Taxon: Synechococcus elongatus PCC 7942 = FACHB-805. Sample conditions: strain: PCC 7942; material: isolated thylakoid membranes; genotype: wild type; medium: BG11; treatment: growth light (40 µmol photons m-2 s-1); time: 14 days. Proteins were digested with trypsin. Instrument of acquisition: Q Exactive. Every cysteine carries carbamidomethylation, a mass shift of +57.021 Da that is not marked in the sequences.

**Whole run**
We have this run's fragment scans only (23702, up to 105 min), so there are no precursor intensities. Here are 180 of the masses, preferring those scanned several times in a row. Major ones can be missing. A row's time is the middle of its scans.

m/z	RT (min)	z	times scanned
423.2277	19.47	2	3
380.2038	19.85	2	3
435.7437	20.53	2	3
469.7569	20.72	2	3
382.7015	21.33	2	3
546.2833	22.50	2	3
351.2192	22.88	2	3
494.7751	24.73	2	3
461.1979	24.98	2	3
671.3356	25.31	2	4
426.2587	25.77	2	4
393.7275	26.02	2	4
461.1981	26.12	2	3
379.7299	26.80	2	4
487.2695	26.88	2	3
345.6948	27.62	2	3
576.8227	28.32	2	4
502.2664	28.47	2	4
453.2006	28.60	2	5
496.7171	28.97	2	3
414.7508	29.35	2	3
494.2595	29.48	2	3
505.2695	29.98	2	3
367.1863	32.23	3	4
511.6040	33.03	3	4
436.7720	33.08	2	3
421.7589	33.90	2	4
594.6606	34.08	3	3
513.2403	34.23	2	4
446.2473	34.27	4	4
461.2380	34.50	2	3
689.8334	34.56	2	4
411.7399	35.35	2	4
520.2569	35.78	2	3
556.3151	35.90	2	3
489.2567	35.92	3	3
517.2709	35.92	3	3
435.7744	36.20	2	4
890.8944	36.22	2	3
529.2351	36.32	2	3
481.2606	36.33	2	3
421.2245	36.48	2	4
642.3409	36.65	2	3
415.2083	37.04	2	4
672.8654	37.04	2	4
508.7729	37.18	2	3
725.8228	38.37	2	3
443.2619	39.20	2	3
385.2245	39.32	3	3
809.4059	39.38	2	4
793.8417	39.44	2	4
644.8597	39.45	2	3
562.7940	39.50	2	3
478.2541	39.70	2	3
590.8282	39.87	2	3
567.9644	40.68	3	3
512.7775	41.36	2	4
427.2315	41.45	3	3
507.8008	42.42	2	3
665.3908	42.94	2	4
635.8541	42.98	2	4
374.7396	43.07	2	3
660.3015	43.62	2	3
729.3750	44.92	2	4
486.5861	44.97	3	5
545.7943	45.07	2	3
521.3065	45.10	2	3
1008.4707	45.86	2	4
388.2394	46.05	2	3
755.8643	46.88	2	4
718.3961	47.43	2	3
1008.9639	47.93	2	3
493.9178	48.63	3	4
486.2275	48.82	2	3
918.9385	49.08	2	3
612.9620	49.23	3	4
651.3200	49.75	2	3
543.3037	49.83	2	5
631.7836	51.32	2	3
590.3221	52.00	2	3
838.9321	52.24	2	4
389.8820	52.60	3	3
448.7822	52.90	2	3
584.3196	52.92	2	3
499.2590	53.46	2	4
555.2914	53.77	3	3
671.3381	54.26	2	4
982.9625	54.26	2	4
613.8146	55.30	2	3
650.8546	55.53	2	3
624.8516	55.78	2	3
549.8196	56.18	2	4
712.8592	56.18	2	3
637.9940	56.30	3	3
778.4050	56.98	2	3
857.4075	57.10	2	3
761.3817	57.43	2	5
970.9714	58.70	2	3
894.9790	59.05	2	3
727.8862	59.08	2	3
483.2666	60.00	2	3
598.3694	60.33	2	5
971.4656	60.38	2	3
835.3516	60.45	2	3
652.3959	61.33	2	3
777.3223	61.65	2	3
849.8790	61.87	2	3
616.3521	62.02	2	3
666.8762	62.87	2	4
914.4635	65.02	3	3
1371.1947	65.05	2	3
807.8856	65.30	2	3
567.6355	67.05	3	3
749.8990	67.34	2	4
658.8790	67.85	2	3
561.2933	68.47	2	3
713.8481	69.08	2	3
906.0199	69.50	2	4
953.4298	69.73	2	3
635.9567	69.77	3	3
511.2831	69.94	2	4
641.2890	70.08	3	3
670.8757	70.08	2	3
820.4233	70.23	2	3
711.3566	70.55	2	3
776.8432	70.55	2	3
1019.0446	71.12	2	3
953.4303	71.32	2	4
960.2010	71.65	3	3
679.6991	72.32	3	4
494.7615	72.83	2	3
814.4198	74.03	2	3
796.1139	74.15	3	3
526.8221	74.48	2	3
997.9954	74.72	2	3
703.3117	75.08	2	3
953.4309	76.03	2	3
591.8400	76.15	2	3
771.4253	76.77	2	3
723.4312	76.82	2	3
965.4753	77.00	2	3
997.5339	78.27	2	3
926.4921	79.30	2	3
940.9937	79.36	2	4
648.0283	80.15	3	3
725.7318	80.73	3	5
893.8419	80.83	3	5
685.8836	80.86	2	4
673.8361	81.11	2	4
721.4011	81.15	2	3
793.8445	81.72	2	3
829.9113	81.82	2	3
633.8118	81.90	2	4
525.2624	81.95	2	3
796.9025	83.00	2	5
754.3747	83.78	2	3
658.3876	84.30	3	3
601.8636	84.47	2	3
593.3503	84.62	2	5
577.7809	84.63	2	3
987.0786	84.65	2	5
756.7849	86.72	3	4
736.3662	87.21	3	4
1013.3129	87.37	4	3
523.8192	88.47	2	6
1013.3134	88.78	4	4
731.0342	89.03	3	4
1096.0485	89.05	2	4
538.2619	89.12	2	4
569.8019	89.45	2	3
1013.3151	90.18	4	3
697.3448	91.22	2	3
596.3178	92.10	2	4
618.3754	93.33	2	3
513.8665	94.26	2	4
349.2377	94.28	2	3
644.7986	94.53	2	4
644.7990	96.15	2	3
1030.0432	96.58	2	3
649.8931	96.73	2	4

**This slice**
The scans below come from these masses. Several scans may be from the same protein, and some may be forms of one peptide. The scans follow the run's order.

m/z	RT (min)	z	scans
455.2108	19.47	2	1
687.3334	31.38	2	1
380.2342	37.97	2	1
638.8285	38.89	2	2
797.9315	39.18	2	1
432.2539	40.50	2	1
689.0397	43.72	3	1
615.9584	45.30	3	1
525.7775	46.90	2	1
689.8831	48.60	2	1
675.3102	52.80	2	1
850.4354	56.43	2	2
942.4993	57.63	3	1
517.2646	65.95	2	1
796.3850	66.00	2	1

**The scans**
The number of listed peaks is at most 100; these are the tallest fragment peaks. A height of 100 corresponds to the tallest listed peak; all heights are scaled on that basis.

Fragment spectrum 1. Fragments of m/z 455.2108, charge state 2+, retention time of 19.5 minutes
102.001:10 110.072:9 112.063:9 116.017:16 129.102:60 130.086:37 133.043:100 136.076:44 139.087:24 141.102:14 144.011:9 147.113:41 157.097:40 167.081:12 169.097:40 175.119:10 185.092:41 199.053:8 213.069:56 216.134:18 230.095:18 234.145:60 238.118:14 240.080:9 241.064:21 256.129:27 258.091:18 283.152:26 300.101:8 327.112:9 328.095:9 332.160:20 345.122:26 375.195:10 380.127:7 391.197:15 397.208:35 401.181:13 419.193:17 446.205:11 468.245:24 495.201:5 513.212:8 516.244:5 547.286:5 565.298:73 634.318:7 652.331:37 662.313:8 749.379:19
Candidates:
  CPSPAYSK, 0.99
Fragment matches:
133.04  a1
565.30  y5
129.10  y1-H2O
234.15  y2
136.08  imm. Y
185.09  int PS
147.11  y1
169.10  int PA
157.10  int PS-CO
652.33  y6
130.09  y1-NH3
397.21  y3
256.13  int SPA
345.12  b3
283.15  y5 2+
468.25  y4
332.16  int PAY
749.38  y7
258.09  b2
216.13  y2-H2O
230.10  a2
419.19  int SPAY
238.12  int SPA-H2O
141.10  int PA-CO
167.08  int PS-H2O
446.21  prec-H2O 2+
375.20  y7 2+
327.11  b3-H2O
240.08  b2-H2O
513.21  b5
634.32  y6-H2O
495.20  b5-H2O
516.24  int PSPAY
547.29  y5-H2O

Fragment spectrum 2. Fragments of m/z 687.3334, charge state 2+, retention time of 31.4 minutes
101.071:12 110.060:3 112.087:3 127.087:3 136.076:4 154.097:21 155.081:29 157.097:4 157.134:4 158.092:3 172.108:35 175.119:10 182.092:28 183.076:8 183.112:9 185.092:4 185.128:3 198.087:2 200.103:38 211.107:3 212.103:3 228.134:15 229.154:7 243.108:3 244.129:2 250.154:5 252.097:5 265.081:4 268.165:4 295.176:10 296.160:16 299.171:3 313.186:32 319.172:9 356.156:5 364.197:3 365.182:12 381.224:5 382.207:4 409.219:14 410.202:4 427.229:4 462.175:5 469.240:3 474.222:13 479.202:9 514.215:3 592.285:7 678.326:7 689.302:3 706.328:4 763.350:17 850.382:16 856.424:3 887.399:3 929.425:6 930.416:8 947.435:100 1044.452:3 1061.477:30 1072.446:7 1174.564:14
Candidates:
  QALNPSGNLCGSR, 0.99
Fragment matches:
947.44  y9
200.10  b2
172.11  a2
313.19  b3
1061.48  y10
182.09  b2-H2O
763.35  y7
850.38  y8
296.16  b3-NH3
228.13  int LN
409.22  b4-H2O
1174.56  y11
474.22  y9 2+
101.07  a1
175.12  y1
295.18  b3-H2O
319.17  y3
479.20  y4
930.42  y9-NH3
183.08  b2-NH3
592.29  y5
678.33  prec-H2O 2+
929.43  y9-H2O
462.18  y4-NH3
356.16  int NPSG
157.10  int PS-CO
157.13  int AL-CO
185.09  int PS
427.23  b4
706.33  y6
410.20  b4-NH3
1044.45  y10-NH3
185.13  int AL
469.24  int PSGNL
158.09  y1-NH3
299.17  int ALN
212.10  int NP
112.09  imm. R-NH3
689.30  y6-NH3

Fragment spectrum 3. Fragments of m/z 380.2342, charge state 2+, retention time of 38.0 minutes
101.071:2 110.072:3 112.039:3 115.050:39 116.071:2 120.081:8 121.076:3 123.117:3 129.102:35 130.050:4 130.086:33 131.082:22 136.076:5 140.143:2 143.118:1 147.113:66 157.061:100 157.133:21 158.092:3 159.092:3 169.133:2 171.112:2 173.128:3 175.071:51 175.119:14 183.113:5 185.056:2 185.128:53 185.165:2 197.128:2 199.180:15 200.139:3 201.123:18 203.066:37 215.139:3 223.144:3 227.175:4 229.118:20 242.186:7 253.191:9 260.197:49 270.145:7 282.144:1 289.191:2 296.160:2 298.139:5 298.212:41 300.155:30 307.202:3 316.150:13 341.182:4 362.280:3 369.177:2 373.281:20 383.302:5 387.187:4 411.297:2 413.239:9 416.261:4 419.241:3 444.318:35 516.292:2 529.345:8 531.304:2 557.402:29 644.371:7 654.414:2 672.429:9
Candidates:
  SDLALIK, 0.99
Fragment matches:
147.11  y1
175.07  a2
260.20  y2
298.21  int LAL
203.07  b2
129.10  y1-H2O
444.32  y4
130.09  y1-NH3
300.16  int DLA
557.40  y5
373.28  y3
316.15  b3
672.43  y6
413.24  int DLAL
242.19  y2-H2O
298.14  b3-H2O
387.19  b4
411.30  int LALI
369.18  b4-H2O
185.06  b2-H2O
654.41  y6-H2O

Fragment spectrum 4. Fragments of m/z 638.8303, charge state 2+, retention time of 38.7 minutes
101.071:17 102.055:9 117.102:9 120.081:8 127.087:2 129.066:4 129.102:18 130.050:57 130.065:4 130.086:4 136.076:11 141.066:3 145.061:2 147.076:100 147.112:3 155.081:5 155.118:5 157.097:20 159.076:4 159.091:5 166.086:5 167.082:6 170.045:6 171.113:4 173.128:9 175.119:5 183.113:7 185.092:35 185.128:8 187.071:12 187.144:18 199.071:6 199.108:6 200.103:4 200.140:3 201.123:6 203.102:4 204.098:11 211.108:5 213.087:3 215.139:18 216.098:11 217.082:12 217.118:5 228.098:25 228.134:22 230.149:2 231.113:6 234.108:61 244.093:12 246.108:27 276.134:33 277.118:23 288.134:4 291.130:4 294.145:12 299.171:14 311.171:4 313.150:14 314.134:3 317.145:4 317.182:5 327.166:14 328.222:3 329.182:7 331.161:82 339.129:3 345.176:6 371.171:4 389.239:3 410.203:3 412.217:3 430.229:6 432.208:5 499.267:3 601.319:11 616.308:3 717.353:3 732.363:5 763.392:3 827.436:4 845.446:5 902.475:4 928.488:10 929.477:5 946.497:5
Candidates:
  KTWTTNLTPSQ, 0.99
Fragment matches:
147.08  y1
331.16  y3
234.11  y2
130.05  y1-NH3
101.07  imm. Q
313.15  y3-H2O
217.08  y2-NH3
216.10  y2-H2O
928.49  b8-H2O
329.18  int TNL
430.23  int TTNL
929.48  b8-NH3
946.50  b8
432.21  y4
159.09  imm. W
845.45  b7
732.36  b6
827.44  b7-H2O
317.15  int TTN
129.07  y1-H2O
311.17  int TNL-H2O
314.13  y3-NH3
499.27  b4-H2O
230.15  b2

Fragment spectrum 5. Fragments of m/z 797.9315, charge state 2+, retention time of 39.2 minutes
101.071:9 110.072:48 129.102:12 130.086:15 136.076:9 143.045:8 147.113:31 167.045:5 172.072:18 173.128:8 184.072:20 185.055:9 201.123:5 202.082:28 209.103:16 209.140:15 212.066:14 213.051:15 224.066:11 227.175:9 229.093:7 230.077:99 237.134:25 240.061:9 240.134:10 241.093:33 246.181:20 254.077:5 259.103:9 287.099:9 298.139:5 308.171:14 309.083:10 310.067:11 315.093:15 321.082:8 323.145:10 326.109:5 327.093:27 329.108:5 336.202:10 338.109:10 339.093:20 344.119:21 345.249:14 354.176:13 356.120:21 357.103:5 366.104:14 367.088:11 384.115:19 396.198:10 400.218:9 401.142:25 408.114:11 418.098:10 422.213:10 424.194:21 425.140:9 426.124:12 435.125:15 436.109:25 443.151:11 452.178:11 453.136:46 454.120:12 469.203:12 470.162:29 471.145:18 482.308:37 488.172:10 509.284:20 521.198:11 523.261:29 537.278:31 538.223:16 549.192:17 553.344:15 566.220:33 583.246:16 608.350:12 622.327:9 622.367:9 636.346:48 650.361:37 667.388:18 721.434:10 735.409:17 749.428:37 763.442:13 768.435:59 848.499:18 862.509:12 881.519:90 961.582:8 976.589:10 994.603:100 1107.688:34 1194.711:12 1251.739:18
Candidates:
  NDNGSIILTNAHVVK, 0.99
Fragment matches:
994.60  y9
230.08  b2
881.52  y8
768.44  y7
110.07  imm. H
482.31  y4
650.36  y6-NH3
1107.69  y10
241.09  int NGS-H2O
147.11  y1
470.16  b5-H2O
202.08  a2
327.09  b3-NH3
237.13  int HV
401.14  b4
424.19  int TNAH
344.12  b3
246.18  y2
384.12  b4-NH3
172.07  int NG
667.39  y6
1251.74  y12
471.15  b5-NH3
583.25  b6-H2O
209.10  int AH
213.05  b2-NH3
553.34  y5
209.14  int HV-CO
130.09  y1-NH3
345.25  y3
212.07  b2-H2O
308.17  int AHV
129.10  y1-H2O
1194.71  y11
488.17  b5
422.21  int NAHV
336.20  int HVV
976.59  y9-H2O
323.15  int NAH
259.10  int NGS
227.18  int II
287.10  int DNG
400.22  int LTNA
173.13  int SI-CO
201.12  int SI
326.11  b3-H2O

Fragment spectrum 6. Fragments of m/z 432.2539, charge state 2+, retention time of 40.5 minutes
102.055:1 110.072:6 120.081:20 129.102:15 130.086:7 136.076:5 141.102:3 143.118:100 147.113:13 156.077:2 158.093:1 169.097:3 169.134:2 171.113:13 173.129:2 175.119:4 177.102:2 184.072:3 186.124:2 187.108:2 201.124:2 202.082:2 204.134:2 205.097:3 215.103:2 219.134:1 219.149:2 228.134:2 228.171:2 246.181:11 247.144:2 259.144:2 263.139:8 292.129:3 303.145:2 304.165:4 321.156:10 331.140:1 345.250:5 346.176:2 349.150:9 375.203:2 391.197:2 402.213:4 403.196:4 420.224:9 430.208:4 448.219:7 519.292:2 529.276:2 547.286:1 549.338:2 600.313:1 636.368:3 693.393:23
Candidates:
  GLGSGFVVK, 0.99
Fragment matches:
143.12  a2
693.39  y7
120.08  imm. F
129.10  y1-H2O
171.11  b2
147.11  y1
246.18  y2
349.15  int GSGF
130.09  y1-NH3
345.25  y3
304.17  int GFV
292.13  int SGF
184.07  int GSG-H2O
636.37  y6
205.10  int GF
391.20  int SGFV
177.10  int GF-CO
228.17  y2-H2O
247.14  int FV
228.13  b3
202.08  int GSG
549.34  y5
219.15  int FV-CO
600.31  b7-H2O

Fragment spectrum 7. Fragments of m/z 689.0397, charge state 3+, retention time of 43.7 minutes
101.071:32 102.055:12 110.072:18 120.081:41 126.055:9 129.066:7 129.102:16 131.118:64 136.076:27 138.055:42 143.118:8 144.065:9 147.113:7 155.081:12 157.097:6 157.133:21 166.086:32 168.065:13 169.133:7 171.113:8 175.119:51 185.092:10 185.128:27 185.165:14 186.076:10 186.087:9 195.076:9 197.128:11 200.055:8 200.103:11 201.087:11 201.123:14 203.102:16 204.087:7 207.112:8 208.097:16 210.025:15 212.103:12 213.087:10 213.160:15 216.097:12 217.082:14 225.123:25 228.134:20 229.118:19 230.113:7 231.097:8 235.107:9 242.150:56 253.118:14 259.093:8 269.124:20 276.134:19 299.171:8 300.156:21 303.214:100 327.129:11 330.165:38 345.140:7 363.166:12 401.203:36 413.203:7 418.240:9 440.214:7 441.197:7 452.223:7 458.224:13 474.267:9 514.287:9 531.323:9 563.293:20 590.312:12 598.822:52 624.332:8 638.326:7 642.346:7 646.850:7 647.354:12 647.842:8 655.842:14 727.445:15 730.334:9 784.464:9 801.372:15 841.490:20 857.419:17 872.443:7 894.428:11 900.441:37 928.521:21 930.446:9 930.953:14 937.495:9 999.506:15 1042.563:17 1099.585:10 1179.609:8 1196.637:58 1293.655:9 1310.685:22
Candidates:
  IQTDIAINPGNSGGPVLDKR, 0.99
Fragment matches:
303.21  y2
1196.64  y12
242.15  b2
598.82  y12 2+
175.12  y1
330.17  int TDI
401.20  int TDIA
101.07  imm. Q
225.12  b2-NH3
1310.69  y13
928.52  y9
300.16  int DIA
841.49  y8
269.12  int NPG
1042.56  y10
727.45  y6
655.84  y13 2+
458.22  b4
212.10  int GGP
590.31  y12-NH3 2+
327.13  int QTD-H2O
1099.59  y11
1293.66  y13-NH3
784.46  y7
418.24  y3
531.32  y4
299.17  int AIN
624.33  b6-H2O
1179.61  y12-NH3
345.14  int QTD
440.21  b4-H2O
441.20  b4-NH3
642.35  b6

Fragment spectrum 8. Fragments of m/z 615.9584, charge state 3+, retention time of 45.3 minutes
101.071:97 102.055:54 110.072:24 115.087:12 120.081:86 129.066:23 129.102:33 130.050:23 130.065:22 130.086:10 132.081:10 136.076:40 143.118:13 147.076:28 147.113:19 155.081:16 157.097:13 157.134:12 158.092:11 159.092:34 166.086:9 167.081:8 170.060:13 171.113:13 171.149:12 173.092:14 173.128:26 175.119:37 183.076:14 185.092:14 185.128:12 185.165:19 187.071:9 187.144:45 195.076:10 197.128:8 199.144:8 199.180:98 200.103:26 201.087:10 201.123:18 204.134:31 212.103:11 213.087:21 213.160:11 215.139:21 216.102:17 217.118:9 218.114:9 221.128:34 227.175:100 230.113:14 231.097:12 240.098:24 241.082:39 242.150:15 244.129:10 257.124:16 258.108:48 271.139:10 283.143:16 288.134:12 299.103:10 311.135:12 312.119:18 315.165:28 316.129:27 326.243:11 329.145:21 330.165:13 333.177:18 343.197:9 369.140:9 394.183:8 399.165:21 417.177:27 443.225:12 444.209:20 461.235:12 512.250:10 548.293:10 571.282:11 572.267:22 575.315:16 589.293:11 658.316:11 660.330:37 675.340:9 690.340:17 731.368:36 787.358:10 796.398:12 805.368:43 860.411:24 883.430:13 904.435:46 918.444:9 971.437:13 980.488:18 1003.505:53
Candidates:
  WETIQEAQEAAQQEGK, 0.99
Fragment matches:
101.07  imm. Q
102.06  imm. E
660.33  y6
731.37  y7
159.09  imm. W
129.10  y1-H2O
204.13  y2
315.17  y3-H2O
417.18  b3
316.13  b2
860.41  y8
572.27  y5-NH3
329.15  int QEA
399.17  b3-H2O
444.21  y4-NH3
147.11  y1
333.18  y3
971.44  y9-NH3
443.23  y4-H2O
461.24  y4
311.14  int QEA-H2O
288.13  a2
658.32  b5
589.29  y5
571.28  y5-H2O
787.36  b6
512.25  b4-H2O
271.14  int AAQ
130.09  y1-NH3
343.20  int TIQ
Probable co-eluting peptide: ILVVDDEASIR, charge 2, m/z 615.34; its peaks: y1 175.12, b2 227.18, b3 326.24, y5 575.32, y6 690.34, y7 805.37, y8 904.44, y9 1003.51

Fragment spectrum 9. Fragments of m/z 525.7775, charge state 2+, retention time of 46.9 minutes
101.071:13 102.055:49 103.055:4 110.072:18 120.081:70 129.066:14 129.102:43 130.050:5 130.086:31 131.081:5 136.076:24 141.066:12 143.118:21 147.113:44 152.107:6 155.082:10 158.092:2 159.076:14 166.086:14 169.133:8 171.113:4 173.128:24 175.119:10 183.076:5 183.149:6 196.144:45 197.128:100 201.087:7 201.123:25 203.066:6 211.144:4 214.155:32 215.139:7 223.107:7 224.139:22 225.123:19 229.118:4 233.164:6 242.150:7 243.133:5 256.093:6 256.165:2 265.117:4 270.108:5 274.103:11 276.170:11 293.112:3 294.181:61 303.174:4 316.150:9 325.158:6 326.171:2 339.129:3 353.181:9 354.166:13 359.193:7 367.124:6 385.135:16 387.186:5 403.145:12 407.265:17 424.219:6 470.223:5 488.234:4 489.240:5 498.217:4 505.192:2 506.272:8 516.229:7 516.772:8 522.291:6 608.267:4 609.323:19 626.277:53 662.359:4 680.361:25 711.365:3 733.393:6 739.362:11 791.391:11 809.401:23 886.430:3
Candidates:
  QLEASDIFK, 0.99
Fragment matches:
120.08  imm. F
294.18  y2
626.28  b6-H2O
102.06  imm. E
147.11  y1
129.10  y1-H2O
214.16  a2
130.09  y1-NH3
680.36  y6
201.12  int DI-CO
809.40  y7
224.14  b2-H2O
609.32  y5
225.12  b2-NH3
407.27  y3
159.08  int AS
101.07  a1
354.17  b3-NH3
141.07  int AS-H2O
403.15  int EASD
739.36  b7-H2O
791.39  y7-H2O
274.10  int ASD
276.17  y2-H2O
353.18  b3-H2O
316.15  int SDI
516.77  prec-H2O 2+
215.14  int LE-CO
201.09  int EA
242.15  b2
256.09  int ASD-H2O
424.22  b4-H2O
522.29  y4
203.07  int SD
243.13  int LE
183.08  int EA-H2O
387.19  int ASDI
131.08  int AS-CO
229.12  int DI
886.43  b8-H2O

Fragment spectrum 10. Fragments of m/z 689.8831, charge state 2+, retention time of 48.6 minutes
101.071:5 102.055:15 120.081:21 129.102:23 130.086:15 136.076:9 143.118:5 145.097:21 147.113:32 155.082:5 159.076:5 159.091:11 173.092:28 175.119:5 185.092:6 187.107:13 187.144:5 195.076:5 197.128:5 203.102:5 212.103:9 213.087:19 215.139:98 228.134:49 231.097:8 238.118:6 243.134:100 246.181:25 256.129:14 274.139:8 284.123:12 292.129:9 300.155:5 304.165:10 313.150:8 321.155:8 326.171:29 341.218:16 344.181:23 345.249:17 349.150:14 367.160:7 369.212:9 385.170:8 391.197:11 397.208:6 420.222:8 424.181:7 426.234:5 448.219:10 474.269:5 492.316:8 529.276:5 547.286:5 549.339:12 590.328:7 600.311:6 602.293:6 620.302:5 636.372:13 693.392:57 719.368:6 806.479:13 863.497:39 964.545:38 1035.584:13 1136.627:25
Against scan 6, this peptide measures about 515.26 Da heavier. Recurring here: scan 6's y1, y2, y3, y5, y6 and y7.
Candidates:
  IETATGLGSGFVVK, 0.99
Fragment matches:
243.13  b2
215.14  a2
693.39  y7
228.13  int GLG
863.50  y9
964.55  y10
147.11  y1
326.17  b3-H2O
173.09  int TA
1136.63  y12
246.18  y2
344.18  b3
129.10  y1-H2O
145.10  int TA-CO
120.08  imm. F
213.09  int ET-H2O
345.25  y3
130.09  y1-NH3
102.06  imm. E
349.15  int GSGF
256.13  int TAT-H2O
1035.58  y11
806.48  y8
636.37  y6
549.34  y5
391.20  int SGFV
304.17  int GFV
292.13  int SGF
492.32  y4
274.14  int TAT
231.10  int ET
397.21  b4-H2O
159.08  int TG
155.08  int TA-H2O
203.10  int ET-CO

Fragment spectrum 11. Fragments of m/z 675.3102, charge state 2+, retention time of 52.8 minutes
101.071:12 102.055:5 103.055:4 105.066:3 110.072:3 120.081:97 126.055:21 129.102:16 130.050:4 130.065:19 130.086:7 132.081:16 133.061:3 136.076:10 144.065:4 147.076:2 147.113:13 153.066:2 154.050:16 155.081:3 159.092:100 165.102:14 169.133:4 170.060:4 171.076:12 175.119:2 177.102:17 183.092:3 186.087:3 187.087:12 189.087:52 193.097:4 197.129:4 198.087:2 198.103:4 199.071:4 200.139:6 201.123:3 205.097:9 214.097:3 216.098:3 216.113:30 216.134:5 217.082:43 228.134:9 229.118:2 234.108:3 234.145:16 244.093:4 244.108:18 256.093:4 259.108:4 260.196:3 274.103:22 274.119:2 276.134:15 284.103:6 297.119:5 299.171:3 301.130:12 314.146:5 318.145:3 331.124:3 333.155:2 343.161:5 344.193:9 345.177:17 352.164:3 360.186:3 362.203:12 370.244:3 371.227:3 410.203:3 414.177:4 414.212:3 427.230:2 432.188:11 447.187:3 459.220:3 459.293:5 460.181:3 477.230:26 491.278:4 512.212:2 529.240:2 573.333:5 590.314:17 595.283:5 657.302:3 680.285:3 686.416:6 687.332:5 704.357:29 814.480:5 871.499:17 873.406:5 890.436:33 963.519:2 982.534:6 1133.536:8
Candidates:
  SEGWWNLDQSK, 0.99
Fragment matches:
159.09  imm. W
189.09  a2
217.08  b2
890.44  y7
216.11  int GW-CO
704.36  y6
477.23  y4
274.10  b3
244.11  int GW
590.31  y5
345.18  y3-NH3
234.15  y2
129.10  y1-H2O
147.11  y1
362.20  y3
301.13  int WN
101.07  imm. Q
432.19  a4
228.13  int NL
344.19  y3-H2O
1133.54  y9
130.09  y1-NH3
200.14  int NL-CO
102.06  imm. E
687.33  y6-NH3
216.13  y2-H2O
343.16  int NLD
244.09  int DQ
199.07  b2-H2O
256.09  b3-H2O
216.10  int QS
201.12  int LD-CO
460.18  b4
331.12  int DQS
414.21  int WNL
459.22  y4-H2O
229.12  int LD
529.24  int WNLD
198.09  int QS-H2O

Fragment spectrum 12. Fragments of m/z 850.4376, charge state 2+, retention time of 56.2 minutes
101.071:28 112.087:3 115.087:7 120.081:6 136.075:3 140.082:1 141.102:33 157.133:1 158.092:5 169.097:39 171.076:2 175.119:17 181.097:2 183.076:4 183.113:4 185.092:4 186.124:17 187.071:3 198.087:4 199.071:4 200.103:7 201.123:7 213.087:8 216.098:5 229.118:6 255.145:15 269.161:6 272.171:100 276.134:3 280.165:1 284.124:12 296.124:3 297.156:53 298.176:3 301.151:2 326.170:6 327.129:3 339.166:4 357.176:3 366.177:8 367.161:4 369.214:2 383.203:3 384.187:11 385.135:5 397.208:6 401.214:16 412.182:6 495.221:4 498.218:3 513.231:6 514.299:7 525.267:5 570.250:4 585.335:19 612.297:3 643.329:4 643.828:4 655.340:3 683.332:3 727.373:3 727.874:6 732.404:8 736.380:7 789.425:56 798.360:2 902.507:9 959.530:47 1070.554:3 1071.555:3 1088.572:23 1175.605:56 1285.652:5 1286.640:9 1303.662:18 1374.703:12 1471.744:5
Candidates:
  LDPAQSEGIGFAIEPR, 0.99
Fragment matches:
272.17  y2
789.43  y7
1175.61  y11
297.16  int PAQ
959.53  y9
169.10  int PA
141.10  int PA-CO
101.07  imm. Q
1088.57  y10
585.34  y5
1303.66  y12
175.12  y1
401.21  y3
255.15  y2-NH3
284.12  int DPA
1374.70  y13
384.19  y3-NH3
902.51  y8
1286.64  y12-NH3
213.09  int DP
732.40  y6
514.30  y4
201.12  a2
200.10  int AQ
736.38  y14 2+
120.08  imm. F
727.87  y14-NH3 2+
326.17  b3
513.23  int PAQSE
229.12  b2
397.21  b4
412.18  int DPAQ
216.10  int QS
1285.65  y12-H2O
525.27  b5
1471.74  y14
158.09  y1-NH3
198.09  int QS-H2O
185.09  int DP-CO
643.83  y12-NH3 2+
643.33  y12-H2O 2+
570.25  int PAQSEG
357.18  int EGIG
1071.56  y10-NH3
276.13  int GFA
187.07  int EG
112.09  imm. R-NH3
727.37  y14-H2O 2+
383.20  y3-H2O
1070.55  y10-H2O
298.18  a3
612.30  b6
798.36  b8
369.21  a4

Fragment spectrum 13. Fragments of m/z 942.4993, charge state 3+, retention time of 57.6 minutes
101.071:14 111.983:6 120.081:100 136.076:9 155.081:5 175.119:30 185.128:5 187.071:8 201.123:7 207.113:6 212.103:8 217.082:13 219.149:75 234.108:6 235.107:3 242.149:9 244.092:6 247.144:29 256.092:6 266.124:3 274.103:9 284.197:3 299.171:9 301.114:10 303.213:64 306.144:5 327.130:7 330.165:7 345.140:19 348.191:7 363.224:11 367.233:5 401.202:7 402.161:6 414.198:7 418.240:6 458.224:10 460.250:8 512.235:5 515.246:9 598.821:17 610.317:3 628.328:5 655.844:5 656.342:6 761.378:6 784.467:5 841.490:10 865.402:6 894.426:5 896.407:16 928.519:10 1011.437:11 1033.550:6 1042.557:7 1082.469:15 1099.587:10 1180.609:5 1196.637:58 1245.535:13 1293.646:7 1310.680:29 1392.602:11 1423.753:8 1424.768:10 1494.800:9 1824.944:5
Against scan 7, this peptide measures about 760.38 Da heavier. Recurring here: that scan's y8, y9, y10, y11, y12, y12 2+, y13 and y13 2+.
Candidates:
  FVTDQGLIQTDIAINPGNSGGPVLDKR, 0.99
Fragment matches:
120.08  imm. F
219.15  a2
303.21  y2
1196.64  y12
175.12  y1
1310.68  y13
247.14  b2
345.14  int TDQ
598.82  y12 2+
101.07  imm. Q
217.08  int TD
841.49  y8
1099.59  y11
1424.77  y14 isotope
928.52  y9
301.11  int DQG
458.22  int IQTD
1494.80  y15
242.15  int IQ
299.17  int QGL
1423.75  y14
212.10  int NP
348.19  b3
1042.56  y10
401.20  int TDIA
201.12  int VT
327.13  int TDQ-H2O
330.17  int TDI
1293.65  y13-NH3
414.20  int DQGL
244.09  int DQ
761.38  b7
402.16  int TDQG
418.24  y3
656.34  y13 2+ isotope
367.23  int GPVL
784.47  y7
155.08  int PG
185.13  int IA
655.84  y13 2+
284.20  int GLI

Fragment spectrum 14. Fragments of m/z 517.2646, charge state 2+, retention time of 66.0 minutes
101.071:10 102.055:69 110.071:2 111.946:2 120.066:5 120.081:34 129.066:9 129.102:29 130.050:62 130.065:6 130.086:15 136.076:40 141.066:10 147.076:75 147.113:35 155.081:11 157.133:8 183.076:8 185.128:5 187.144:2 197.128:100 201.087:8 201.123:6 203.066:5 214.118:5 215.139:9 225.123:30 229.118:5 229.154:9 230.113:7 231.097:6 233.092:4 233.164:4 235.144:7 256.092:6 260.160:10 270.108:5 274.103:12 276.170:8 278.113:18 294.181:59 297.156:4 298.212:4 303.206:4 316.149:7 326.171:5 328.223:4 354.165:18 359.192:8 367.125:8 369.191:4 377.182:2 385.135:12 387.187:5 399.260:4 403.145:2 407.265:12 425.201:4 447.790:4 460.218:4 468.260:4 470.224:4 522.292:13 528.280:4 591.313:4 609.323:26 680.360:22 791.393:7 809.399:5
Relative to scan 9, this peptide measures about 17.03 Da lighter. Shared peaks include scan 9's y1, y2, y3, y4, y5, y6 and y7. Moved by the same mass: that scan's b2 to 225.12.
Candidates:
  [-17.0265]-QLEASDIFK, 0.99
Fragment matches:
197.13  a2
102.06  imm. E
294.18  y2
147.11  y1
120.08  imm. F
225.12  b2
129.10  y1-H2O
609.32  y5
680.36  y6
354.17  b3
130.09  y1-NH3
522.29  y4
274.10  int ASD
407.27  y3
101.07  imm. Q
183.08  int EA-H2O
201.09  int EA
276.17  y2-H2O
791.39  y7-H2O
316.15  int SDI
201.12  int DI-CO
256.09  int ASD-H2O
203.07  int SD
326.17  a3
387.19  int ASDI
229.12  int DI
809.40  y7
591.31  y5-H2O
425.20  b4
403.15  int EASD

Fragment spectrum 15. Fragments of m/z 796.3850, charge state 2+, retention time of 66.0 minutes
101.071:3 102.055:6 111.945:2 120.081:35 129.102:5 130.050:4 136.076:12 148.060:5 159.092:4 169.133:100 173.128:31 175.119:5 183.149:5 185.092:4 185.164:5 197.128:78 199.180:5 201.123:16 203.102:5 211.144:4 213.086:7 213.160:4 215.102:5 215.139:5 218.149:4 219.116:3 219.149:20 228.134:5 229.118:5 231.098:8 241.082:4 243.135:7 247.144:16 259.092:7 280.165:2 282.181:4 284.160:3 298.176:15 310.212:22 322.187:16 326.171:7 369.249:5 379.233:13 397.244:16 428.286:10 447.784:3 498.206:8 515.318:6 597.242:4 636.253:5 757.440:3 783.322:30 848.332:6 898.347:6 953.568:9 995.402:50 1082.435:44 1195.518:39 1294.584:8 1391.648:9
Candidates:
  SLPVLSPDWCDRF, 0.99
Fragment matches:
169.13  int PV-CO
197.13  int PV
995.40  y7
1082.44  y8
1195.52  y9
120.08  imm. F
173.13  a2
783.32  y5
310.21  int LPV
201.12  b2
322.19  y2
397.24  b4
298.18  b3
379.23  b4-H2O
1391.65  y11
1294.58  y10
498.21  y7 2+
213.09  int PD
898.35  y6
369.25  a4
185.16  int VL-CO
183.15  int LP-CO
597.24  y4
185.09  int SP
211.14  int LP
159.09  imm. W
213.16  int VL
280.17  b3-H2O

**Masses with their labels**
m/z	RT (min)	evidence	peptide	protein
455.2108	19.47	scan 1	CPSPAYSK	Protease (Q31R06)
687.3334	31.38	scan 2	QALNPSGNLCGSR	Protease (Q31R06)
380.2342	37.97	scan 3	SDLALIK	Protease (Q31R06)
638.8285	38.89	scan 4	KTWTTNLTPSQ	Protease (Q31R06)
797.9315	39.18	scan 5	NDNGSIILTNAHVVK	Protease (Q31R06)
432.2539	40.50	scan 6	GLGSGFVVK	Protease (Q31R06)
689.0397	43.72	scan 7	IQTDIAINPGNSGGPVLDKR	Protease (Q31R06)
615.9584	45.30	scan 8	WETIQEAQEAAQQEGK	Uncharacterized protein (Q31NA3)
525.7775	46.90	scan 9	QLEASDIFK	Protease (Q31R06)
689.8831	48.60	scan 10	IETATGLGSGFVVK	Protease (Q31R06)
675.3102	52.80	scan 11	SEGWWNLDQSK	Protease (Q31R06)
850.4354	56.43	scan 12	LDPAQSEGIGFAIEPR	Protease (Q31R06)
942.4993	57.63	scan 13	FVTDQGLIQTDIAINPGNSGGPVLDKR	Protease (Q31R06)
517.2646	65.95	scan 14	[-17.0265]-QLEASDIFK	Protease (Q31R06)
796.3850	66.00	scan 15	SLPVLSPDWCDRF	Uncharacterized protein (Q31NA3)

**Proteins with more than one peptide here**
- Scans 1, 2, 3, 4, 5, 6, 7, 9, 10, 11, 12, 13 and 14: 12 peptides of Protease (Synpcc7942_0481, Q31R06). These scans cover residues 29-50, 59-87, 118-124, 166-192, 203-218, 285-295, 343-350 and 361-371 of its 371 residues.
- Scans 8 and 15: 2 peptides of Uncharacterized protein (Synpcc7942_1436, Q31NA3). These scans cover residues 37-49 and 77-92 of its 148 residues.